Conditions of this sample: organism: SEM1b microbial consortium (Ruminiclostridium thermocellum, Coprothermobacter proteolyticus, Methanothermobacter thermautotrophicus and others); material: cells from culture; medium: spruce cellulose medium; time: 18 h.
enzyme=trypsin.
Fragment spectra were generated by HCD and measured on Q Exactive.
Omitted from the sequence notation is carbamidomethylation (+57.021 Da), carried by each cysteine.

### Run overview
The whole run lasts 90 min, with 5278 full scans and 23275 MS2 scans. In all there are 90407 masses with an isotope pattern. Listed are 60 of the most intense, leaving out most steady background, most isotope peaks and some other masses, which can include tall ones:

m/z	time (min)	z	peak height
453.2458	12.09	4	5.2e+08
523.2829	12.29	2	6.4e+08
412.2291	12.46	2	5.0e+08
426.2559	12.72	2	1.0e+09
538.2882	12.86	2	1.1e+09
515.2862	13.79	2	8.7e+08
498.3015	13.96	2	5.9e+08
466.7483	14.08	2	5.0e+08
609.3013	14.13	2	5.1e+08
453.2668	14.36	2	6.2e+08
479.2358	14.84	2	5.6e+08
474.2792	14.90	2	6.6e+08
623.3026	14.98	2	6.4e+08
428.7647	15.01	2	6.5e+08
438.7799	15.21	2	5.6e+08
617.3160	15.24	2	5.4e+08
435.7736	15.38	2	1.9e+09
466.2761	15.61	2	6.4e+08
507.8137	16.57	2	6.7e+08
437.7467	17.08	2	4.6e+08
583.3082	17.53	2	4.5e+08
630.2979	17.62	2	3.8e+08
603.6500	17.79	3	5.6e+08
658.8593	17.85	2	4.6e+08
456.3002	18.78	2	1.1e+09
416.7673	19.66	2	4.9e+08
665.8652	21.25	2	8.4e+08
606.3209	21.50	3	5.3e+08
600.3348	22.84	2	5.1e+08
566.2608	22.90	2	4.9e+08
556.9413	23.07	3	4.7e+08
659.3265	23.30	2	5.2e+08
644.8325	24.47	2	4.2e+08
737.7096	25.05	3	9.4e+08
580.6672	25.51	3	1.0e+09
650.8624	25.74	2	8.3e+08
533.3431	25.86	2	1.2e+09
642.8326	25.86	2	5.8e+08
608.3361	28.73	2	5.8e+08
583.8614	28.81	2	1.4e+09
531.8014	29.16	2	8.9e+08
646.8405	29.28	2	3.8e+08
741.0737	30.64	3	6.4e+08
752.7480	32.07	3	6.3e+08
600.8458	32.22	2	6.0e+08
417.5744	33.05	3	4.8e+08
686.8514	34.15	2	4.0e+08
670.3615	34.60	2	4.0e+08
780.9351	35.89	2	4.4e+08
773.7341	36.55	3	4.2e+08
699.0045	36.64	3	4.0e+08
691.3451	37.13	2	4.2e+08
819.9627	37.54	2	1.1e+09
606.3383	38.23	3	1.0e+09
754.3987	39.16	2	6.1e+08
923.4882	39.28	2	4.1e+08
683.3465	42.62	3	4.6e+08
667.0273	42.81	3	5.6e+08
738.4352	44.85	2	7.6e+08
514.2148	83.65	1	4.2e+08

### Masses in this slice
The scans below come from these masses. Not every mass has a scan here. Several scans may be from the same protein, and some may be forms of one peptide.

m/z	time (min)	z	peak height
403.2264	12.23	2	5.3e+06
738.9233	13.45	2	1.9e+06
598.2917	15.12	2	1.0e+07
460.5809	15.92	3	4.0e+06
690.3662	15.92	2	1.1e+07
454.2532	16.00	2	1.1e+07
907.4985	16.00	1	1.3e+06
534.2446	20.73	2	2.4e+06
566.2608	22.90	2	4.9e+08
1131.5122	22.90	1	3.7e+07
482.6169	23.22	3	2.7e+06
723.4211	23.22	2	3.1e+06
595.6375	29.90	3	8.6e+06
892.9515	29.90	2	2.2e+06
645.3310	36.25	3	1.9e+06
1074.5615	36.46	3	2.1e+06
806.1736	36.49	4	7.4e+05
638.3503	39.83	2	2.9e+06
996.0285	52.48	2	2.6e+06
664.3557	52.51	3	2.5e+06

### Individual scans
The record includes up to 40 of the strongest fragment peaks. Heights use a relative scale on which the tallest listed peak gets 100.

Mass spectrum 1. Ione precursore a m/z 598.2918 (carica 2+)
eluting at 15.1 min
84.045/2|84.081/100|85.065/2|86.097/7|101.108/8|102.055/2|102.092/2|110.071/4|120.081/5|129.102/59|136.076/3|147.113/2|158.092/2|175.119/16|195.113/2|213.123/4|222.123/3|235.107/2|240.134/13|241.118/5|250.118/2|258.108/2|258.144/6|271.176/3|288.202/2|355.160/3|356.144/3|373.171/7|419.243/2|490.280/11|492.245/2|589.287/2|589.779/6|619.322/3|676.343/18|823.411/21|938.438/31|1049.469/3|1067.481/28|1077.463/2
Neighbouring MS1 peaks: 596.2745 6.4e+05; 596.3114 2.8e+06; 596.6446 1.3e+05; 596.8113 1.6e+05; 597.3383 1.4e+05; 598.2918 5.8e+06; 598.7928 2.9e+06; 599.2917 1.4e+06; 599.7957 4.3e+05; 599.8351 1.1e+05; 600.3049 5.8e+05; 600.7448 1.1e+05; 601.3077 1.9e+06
Interpretation: KEDFGEAMLR (confidence 0.99)
From: Alcohol dehydrogenase GroES domain protein (Cthe_0388, A3DCE7, Acetivibrio thermocellus)
Peak assignments: 84.045: Imm-E-H2O, 84.081: Imm-K-NH3, 86.097: Imm-L/I, 101.108: a1+, 102.055: Imm-E, 120.081: Imm-F, 158.092: y1-NH3+, 175.119: y1+, 240.134: b2-H2O+, 241.118: b2-NH3+, 258.108: GEA internal, 258.144: b2+, 271.176: y2-NH3+, 288.202: y2+, 355.160: b3-H2O+, 356.144: b3-NH3+, 373.171: b3+, 419.243: y3+, 490.280: y4+, 589.287: parent-H2O++, 589.779: parent-NH3++, 619.322: y5+, 676.343: y6+, 823.411: y7+, 938.438: y8+, 1049.469: y9-H2O+, 1067.481: y9+

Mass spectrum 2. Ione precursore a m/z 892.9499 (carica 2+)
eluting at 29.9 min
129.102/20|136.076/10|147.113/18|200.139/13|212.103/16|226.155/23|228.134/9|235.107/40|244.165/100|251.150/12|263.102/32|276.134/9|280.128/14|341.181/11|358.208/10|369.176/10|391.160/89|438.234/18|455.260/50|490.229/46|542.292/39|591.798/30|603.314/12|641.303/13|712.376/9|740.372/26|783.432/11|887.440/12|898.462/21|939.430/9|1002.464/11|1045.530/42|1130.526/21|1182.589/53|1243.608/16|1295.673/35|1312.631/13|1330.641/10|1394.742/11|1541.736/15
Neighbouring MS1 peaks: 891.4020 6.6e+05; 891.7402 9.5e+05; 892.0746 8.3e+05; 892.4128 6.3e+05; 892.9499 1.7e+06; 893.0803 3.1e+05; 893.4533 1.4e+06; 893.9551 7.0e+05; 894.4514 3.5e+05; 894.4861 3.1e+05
Interpretation: DFQVLHFDQISPNPK (confidence 0.99)
From: NADPH-dependent butanol dehydrogenase (COPRO5265_1050, B5Y9C1, Coprothermobacter proteolyticus)
Peak assignments: 129.102: y1-H2O+, 147.113: y1+, 200.139: QV-CO internal, 212.103: PN internal, 226.155: y2-H2O+, 228.134: QV internal, 235.107: a2+, 244.165: y2+, 251.150: LH internal, 263.102: b2+, 276.134: FQ internal, 341.181: y3-NH3+, 358.208: y3+, 391.160: b3+, 438.234: y4-NH3+, 455.260: y4+, 490.229: b4+, 542.292: y5+, 591.798: y10++, 603.314: b5+, 712.376: a6+, 740.372: b6+, 783.432: y7+, 887.440: b7+, 898.462: y8+, 1002.464: b8+, 1045.530: y9+, 1130.526: b9+, 1182.589: y10+, 1243.608: b10+, 1295.673: y11+, 1312.631: b11-H2O+, 1330.641: b11+, 1394.742: y12+, 1541.736: b13+

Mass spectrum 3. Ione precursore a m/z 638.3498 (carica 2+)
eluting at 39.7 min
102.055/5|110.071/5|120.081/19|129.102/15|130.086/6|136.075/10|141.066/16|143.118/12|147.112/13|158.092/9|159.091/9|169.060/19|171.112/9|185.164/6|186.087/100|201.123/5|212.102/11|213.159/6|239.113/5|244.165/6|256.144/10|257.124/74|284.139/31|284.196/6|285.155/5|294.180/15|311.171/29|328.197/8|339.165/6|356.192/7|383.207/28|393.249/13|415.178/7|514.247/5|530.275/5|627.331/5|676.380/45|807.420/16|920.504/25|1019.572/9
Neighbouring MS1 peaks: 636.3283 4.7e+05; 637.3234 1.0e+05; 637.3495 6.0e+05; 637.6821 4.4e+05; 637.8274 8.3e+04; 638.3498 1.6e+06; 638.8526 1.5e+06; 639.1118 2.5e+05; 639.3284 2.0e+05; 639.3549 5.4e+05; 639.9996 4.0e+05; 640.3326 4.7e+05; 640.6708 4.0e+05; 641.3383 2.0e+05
Interpretation: ANAVLMPWVFK (confidence 0.99)
From: NADPH-dependent butanol dehydrogenase (COPRO5265_1050, B5Y9C1, Coprothermobacter proteolyticus)
Peak assignments: 120.081: Imm-F, 129.102: y1-H2O+, 130.086: y1-NH3+, 143.118: AV-CO internal, 147.112: y1+, 158.092: a2+, 159.091: Imm-W, 169.060: b2-NH3+, 171.112: AV internal, 185.164: VL-CO internal, 186.087: b2+, 213.159: VL internal, 239.113: b3-H2O+, 256.144: PW-CO internal, 257.124: b3+, 284.139: PW internal, 284.196: AVL internal, 285.155: NAV internal, 294.180: y2+, 328.197: a4+, 339.165: b4-NH3+, 356.192: b4+, 383.207: PWV internal, 393.249: y3+, 415.178: MPW internal, 514.247: MPWV internal, 530.275: PWVF internal, 676.380: y5+, 807.420: y6+, 920.504: y7+, 1019.572: y8+

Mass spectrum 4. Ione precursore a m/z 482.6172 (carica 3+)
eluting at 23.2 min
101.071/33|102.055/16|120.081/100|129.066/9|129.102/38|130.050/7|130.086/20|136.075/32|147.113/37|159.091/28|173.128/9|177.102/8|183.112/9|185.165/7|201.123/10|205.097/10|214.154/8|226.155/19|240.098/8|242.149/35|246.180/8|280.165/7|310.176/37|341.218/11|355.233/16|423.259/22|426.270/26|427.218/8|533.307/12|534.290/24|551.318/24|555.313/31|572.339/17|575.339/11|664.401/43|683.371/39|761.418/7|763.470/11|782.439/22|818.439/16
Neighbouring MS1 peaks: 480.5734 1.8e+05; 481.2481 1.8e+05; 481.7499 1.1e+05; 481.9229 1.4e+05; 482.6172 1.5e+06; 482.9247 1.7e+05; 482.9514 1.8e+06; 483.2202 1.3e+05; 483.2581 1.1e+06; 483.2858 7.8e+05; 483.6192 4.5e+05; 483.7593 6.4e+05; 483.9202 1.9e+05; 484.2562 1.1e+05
Interpretation: KPSLEQVIQLYK (confidence 0.99)
From: NADPH-dependent butanol dehydrogenase (COPRO5265_1050, B5Y9C1, Coprothermobacter proteolyticus)
Peak assignments: 101.071: Imm-Q, 102.055: Imm-E, 129.102: y1-H2O+, 130.086: y1-NH3+, 136.075: Imm-Y, 147.113: y1+, 173.128: SL-CO internal, 183.112: SL-H2O internal, 201.123: SL internal, 214.154: IQ-CO internal, 226.155: b2+, 242.149: IQ internal, 310.176: y2+, 341.218: QVI internal, 355.233: IQL internal, 423.259: y3+, 426.270: b4+, 427.218: PSLE internal, 533.307: y4-H2O+, 534.290: y4-NH3+, 551.318: y4+, 555.313: b5+, 664.401: y5+, 683.371: b6+, 763.470: y6+, 782.439: b7+

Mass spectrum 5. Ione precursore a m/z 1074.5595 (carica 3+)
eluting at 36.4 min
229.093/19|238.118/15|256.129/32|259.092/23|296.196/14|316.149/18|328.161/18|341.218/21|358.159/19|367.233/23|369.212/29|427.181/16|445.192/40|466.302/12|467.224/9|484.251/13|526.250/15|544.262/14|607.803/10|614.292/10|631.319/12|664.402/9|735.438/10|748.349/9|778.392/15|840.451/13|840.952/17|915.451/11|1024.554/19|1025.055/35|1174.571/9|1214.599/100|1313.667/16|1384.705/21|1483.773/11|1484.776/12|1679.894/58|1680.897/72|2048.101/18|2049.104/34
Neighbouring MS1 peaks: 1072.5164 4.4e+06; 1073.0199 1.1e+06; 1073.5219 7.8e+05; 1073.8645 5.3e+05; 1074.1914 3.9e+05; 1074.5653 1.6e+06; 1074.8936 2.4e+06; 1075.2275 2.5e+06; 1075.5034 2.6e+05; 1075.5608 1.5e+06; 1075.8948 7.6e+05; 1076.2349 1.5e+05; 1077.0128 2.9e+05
Interpretation: SVEEVFGVNNVPSALPVVAVPTTHGTGSEVTK (confidence 0.90)
From: NADPH-dependent butanol dehydrogenase (COPRO5265_1050, B5Y9C1, Coprothermobacter proteolyticus)
Peak assignments: 229.093: NN internal, 238.118: PSA-H2O internal, 256.129: PSA internal, 259.092: EE internal, 296.196: PVV internal, 316.149: b3+, 328.161: VNN internal, 358.159: VEE internal, 367.233: PVVA internal, 369.212: PSAL internal, 427.181: b4-H2O+, 445.192: b4+, 466.302: PVVAV internal, 526.250: b5-H2O+, 544.262: b5+, 607.803: y12++, 748.349: b7+, 778.392: y8+, 840.451: y17++, 840.952: y17++ M+1, 915.451: y9+, 1024.554: y21++, 1025.055: y21++ M+1, 1174.571: b11+, 1214.599: y12+, 1313.667: y13+, 1384.705: y14+, 1483.773: y15+, 1484.776: y15+ M+1, 1679.894: y17+, 1680.897: y17+ M+1, 2048.101: y21+, 2049.104: y21+ M+1

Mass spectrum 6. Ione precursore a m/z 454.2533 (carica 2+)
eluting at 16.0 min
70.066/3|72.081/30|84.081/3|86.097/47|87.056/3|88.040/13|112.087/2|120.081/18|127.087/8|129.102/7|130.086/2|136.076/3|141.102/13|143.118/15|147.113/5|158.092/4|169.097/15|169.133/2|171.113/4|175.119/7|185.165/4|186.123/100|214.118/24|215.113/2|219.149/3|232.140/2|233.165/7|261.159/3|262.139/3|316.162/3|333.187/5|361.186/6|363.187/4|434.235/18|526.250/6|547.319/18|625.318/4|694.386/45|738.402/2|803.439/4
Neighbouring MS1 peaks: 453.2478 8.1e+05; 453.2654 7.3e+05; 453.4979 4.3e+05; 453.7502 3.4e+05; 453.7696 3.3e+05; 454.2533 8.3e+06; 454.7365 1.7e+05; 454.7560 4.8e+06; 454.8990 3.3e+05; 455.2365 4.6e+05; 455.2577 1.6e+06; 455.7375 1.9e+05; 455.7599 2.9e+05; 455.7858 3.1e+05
Interpretation: NVFLTTGR (confidence 0.99)
From: NADPH-dependent butanol dehydrogenase (COPRO5265_1050, B5Y9C1, Coprothermobacter proteolyticus)
Peak assignments: 72.081: Imm-V, 86.097: Imm-L/I, 87.056: a1+, 112.087: Imm-R-NH3, 120.081: Imm-F, 158.092: y1-NH3+, 175.119: y1+, 186.123: a2+, 214.118: b2+, 215.113: y2-NH3+, 232.140: y2+, 233.165: FL-CO internal, 261.159: FL internal, 316.162: y3-NH3+, 333.187: y3+, 361.186: b3+, 434.235: y4+, 547.319: y5+, 694.386: y6+

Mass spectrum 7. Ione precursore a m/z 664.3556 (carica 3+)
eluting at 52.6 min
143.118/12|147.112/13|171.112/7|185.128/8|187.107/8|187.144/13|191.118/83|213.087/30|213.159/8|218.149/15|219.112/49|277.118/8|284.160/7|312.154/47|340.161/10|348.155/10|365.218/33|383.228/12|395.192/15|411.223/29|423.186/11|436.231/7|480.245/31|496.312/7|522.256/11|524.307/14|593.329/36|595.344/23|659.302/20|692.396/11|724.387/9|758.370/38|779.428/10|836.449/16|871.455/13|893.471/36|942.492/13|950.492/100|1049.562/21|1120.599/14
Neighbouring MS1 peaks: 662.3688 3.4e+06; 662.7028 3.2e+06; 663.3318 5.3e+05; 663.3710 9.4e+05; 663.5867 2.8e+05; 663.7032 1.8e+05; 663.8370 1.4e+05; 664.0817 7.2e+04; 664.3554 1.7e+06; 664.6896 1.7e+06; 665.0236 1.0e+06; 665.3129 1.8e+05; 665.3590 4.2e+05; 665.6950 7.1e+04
Interpretation: AFEPDVVLAVGGGSVLDFAK (confidence 0.99)
From: NADPH-dependent butanol dehydrogenase (COPRO5265_1050, B5Y9C1, Coprothermobacter proteolyticus)
Peak assignments: 143.118: AV-CO internal, 147.112: y1+, 171.112: AV internal, 185.128: LA internal, 187.107: SV internal, 191.118: a2+, 213.087: PD internal, 213.159: VL internal, 218.149: y2+, 219.112: b2+, 277.118: FE internal, 312.154: PDV internal, 348.155: b3+, 365.218: y3+, 411.223: PDVV internal, 480.245: y4+, 524.307: PDVVL internal, 593.329: y5+, 595.344: PDVVLA internal, 659.302: b6+, 692.396: y6+, 758.370: b7+, 779.428: y7+, 836.449: y8+, 871.455: b8+, 893.471: y9+, 942.492: b9+, 950.492: y10+, 1049.562: y11+, 1120.599: y12+

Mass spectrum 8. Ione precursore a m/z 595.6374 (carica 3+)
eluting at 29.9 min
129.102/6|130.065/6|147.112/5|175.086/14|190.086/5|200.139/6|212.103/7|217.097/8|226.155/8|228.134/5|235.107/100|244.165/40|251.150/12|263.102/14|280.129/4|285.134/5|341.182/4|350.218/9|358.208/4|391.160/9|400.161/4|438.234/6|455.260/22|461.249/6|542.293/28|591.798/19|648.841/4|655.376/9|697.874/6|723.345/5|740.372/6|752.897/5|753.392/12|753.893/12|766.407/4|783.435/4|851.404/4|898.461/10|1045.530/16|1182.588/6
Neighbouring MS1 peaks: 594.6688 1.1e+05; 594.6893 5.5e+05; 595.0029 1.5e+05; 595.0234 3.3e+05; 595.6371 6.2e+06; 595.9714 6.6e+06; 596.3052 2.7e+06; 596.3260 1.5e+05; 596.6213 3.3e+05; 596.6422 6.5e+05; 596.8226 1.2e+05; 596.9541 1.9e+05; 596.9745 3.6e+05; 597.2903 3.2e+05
Same neutral mass as scan 2, in a different charge state and at about the same time. Recurring here: that scan's y3+, y4+, y5+, y7+, y8+, y9+, y10+ and y10++.
Interpretation: DFQVLHFDQISPNPK (confidence 0.99)
From: NADPH-dependent butanol dehydrogenase (COPRO5265_1050, B5Y9C1, Coprothermobacter proteolyticus)
Peak assignments: 129.102: y1-H2O+, 147.112: y1+, 212.103: PN internal, 226.155: y2-H2O+, 228.134: y4++, 235.107: a2+, 244.165: y2+, 251.150: LH internal, 263.102: b2+, 285.134: HF internal, 341.182: y3-NH3+, 350.218: VLH internal, 358.208: y3+, 391.160: b3+, 400.161: HFD internal, 438.234: y4-NH3+, 455.260: y4+, 542.293: y5+, 591.798: y10++, 655.376: y6+, 697.874: y12++, 723.345: b6-NH3+, 740.372: b6+, 752.897: y13-H2O++, 753.392: y13-NH3++, 753.893: y13-NH3++ M+1, 766.407: y7-NH3+, 783.435: y7+, 898.461: y8+, 1045.530: y9+, 1182.588: y10+

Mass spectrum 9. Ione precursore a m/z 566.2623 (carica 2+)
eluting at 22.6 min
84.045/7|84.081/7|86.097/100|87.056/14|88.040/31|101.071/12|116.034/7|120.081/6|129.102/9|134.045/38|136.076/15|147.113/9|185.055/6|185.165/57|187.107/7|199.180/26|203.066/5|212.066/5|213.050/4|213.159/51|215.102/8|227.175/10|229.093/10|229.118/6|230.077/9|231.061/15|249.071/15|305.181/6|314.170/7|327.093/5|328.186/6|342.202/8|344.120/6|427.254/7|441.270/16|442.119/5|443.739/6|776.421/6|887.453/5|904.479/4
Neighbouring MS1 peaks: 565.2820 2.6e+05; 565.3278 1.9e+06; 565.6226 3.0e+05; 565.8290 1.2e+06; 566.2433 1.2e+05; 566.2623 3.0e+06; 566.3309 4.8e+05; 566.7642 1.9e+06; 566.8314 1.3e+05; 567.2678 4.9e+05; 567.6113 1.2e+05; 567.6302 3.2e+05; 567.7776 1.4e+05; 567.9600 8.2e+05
Interpretation: VLIDVNNDDD (confidence 0.90)
From: Alcohol dehydrogenase GroES domain protein (Cthe_0388, A3DCE7, Acetivibrio thermocellus)
Peak assignments: 86.097: Imm-L/I, 87.056: Imm-N, 88.040: Imm-D, 116.034: y1-H2O+, 134.045: y1+, 185.165: a2+, 187.107: DV-CO internal, 199.180: LI-CO internal, 213.159: b2+, 215.102: DV internal, 227.175: LI internal, 229.093: NN internal, 229.118: ID internal, 230.077: ND internal, 231.061: y2-H2O+, 249.071: y2+, 328.186: IDV internal, 342.202: LID internal, 344.120: NND internal, 441.270: b4+

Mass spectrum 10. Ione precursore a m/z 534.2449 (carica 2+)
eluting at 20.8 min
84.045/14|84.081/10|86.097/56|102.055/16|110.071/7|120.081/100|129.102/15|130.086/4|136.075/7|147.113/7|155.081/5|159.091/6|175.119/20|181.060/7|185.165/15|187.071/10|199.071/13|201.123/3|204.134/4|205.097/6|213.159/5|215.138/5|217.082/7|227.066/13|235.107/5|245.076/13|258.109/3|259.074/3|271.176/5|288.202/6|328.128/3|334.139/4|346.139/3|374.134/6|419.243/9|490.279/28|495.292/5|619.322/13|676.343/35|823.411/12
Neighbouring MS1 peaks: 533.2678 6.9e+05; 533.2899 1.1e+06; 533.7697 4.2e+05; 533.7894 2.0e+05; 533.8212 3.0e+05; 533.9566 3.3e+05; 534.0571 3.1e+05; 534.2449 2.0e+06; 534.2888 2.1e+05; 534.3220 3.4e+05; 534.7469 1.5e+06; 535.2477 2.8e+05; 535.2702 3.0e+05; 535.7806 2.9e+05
Against scan 1, the neutral mass is about 128.09 Da lighter. Recurring here: scan 1's y1+, y2+, y3+, y4+, y5+, y6+ and y7+. Moved by the same mass: that scan's b3+ to 245.076 (b2+ here).
Interpretation: EDFGEAMLR (confidence 0.99)
From: Alcohol dehydrogenase GroES domain protein (Cthe_0388, A3DCE7, Acetivibrio thermocellus)
Peak assignments: 84.045: Imm-E-H2O, 86.097: Imm-L/I, 102.055: a1+, 120.081: Imm-F, 175.119: y1+, 187.071: GE internal, 205.097: FG internal, 217.082: a2+, 227.066: b2-H2O+, 245.076: b2+, 258.109: GEA internal, 271.176: y2-NH3+, 288.202: y2+, 334.139: FGE internal, 374.134: b3-H2O+, 419.243: y3+, 490.279: y4+, 619.322: y5+, 676.343: y6+, 823.411: y7+

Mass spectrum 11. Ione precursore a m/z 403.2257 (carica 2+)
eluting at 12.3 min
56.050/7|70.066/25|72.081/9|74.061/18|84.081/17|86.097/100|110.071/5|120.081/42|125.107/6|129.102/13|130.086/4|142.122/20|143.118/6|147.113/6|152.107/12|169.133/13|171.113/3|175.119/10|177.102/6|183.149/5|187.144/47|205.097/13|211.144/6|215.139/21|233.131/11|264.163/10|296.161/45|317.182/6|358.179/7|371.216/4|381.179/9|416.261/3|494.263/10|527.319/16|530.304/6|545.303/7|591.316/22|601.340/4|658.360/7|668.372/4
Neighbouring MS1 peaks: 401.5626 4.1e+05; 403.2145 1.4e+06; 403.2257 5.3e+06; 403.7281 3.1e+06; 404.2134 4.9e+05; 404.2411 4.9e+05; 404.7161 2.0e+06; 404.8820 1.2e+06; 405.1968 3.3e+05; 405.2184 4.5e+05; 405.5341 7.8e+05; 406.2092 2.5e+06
Interpretation: LTPLM[Oxidation]SK (confidence 0.90)
From: Alcohol dehydrogenase GroES domain protein (Cthe_0388, A3DCE7, Acetivibrio thermocellus)
Peak assignments: 70.066: Imm-P, 74.061: Imm-T, 84.081: Imm-K-NH3, 86.097: Imm-L/I, 129.102: y1-H2O+, 130.086: y1-NH3+, 147.113: y1+, 183.149: PL-CO internal, 187.144: a2+, 211.144: PL internal, 215.139: b2+, 264.163: y5-CH4SO++, 296.161: y5++, 317.182: y3-CH4SO+, 358.179: PLM[Oxidation] internal, 381.179: y3+, 494.263: y4+, 527.319: y5-CH4SO+, 591.316: y5+

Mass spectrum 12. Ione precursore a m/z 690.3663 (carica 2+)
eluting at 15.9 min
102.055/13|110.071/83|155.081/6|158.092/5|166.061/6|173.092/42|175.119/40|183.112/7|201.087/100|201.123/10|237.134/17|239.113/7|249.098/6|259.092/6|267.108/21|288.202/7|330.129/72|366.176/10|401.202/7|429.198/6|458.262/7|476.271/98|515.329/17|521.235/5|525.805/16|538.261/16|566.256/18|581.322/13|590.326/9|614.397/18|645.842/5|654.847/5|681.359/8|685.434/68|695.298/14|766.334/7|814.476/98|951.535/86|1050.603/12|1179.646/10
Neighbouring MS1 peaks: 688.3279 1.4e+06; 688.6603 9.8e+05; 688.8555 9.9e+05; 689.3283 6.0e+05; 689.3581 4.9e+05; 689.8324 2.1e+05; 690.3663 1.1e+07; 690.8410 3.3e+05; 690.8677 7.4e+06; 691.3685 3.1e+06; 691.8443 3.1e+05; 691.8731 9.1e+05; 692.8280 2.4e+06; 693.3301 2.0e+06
Interpretation: AEEVHEAVNLLR (confidence 0.99)
From: NADPH-dependent butanol dehydrogenase (COPRO5265_1050, B5Y9C1, Coprothermobacter proteolyticus)
Peak assignments: 102.055: Imm-E, 110.071: Imm-H, 158.092: y1-NH3+, 173.092: a2+, 175.119: y1+, 201.087: b2+, 237.134: VH internal, 239.113: HE-CO internal, 249.098: HE-H2O internal, 259.092: EE internal, 267.108: HE internal, 288.202: y2+, 330.129: b3+, 366.176: EVH internal, 401.202: a4+, 429.198: b4+, 476.271: y8++, 515.329: y4+, 525.805: y9++, 538.261: b10-NH3++, 566.256: b5+, 581.322: y10-H2O++, 590.326: y10++, 614.397: y5+, 645.842: y11-H2O++, 654.847: y11++, 681.359: parent-H2O++, 685.434: y6+, 695.298: b6+, 766.334: b7+, 814.476: y7+, 951.535: y8+, 1050.603: y9+, 1179.646: y10+

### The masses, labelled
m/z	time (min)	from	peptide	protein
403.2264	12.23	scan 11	LTPLM[Oxidation]SK	Alcohol dehydrogenase GroES domain protein (A3DCE7)
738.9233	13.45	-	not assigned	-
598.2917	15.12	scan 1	KEDFGEAMLR	Alcohol dehydrogenase GroES domain protein (A3DCE7)
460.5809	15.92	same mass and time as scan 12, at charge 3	AEEVHEAVNLLR	NADPH-dependent butanol dehydrogenase (B5Y9C1)
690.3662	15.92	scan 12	AEEVHEAVNLLR	NADPH-dependent butanol dehydrogenase (B5Y9C1)
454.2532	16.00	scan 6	NVFLTTGR	NADPH-dependent butanol dehydrogenase (B5Y9C1)
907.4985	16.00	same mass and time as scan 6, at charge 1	NVFLTTGR	NADPH-dependent butanol dehydrogenase (B5Y9C1)
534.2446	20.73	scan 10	EDFGEAMLR	Alcohol dehydrogenase GroES domain protein (A3DCE7)
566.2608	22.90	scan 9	VLIDVNNDDD	Alcohol dehydrogenase GroES domain protein (A3DCE7)
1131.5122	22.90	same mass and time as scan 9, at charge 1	VLIDVNNDDD	Alcohol dehydrogenase GroES domain protein (A3DCE7)
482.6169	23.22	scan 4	KPSLEQVIQLYK	NADPH-dependent butanol dehydrogenase (B5Y9C1)
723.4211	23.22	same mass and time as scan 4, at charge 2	KPSLEQVIQLYK	NADPH-dependent butanol dehydrogenase (B5Y9C1)
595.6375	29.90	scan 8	DFQVLHFDQISPNPK	NADPH-dependent butanol dehydrogenase (B5Y9C1)
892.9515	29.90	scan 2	DFQVLHFDQISPNPK	NADPH-dependent butanol dehydrogenase (B5Y9C1)
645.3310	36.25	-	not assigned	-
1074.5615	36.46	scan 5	SVEEVFGVNNVPSALPVVAVPTTHGTGSEVTK	NADPH-dependent butanol dehydrogenase (B5Y9C1)
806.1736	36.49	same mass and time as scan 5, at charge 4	SVEEVFGVNNVPSALPVVAVPTTHGTGSEVTK	NADPH-dependent butanol dehydrogenase (B5Y9C1)
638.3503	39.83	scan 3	ANAVLMPWVFK	NADPH-dependent butanol dehydrogenase (B5Y9C1)
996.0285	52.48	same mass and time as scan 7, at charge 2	AFEPDVVLAVGGGSVLDFAK	NADPH-dependent butanol dehydrogenase (B5Y9C1)
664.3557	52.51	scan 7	AFEPDVVLAVGGGSVLDFAK	NADPH-dependent butanol dehydrogenase (B5Y9C1)

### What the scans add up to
- Scans 1, 9, 10 and 11: 4 peptides of Alcohol dehydrogenase GroES domain protein (Cthe_0388, A3DCE7, Acetivibrio thermocellus). These scans cover residues 214-223, 305-311 and 335-344 of its 344 residues.
- Scans 2, 3, 4, 5, 6, 7, 8 and 12: 7 peptides of NADPH-dependent butanol dehydrogenase (COPRO5265_1050, B5Y9C1, Coprothermobacter proteolyticus). These scans cover residues 31-38, 55-81, 84-103, 114-145, 275-285 and 356-367 of its 373 residues.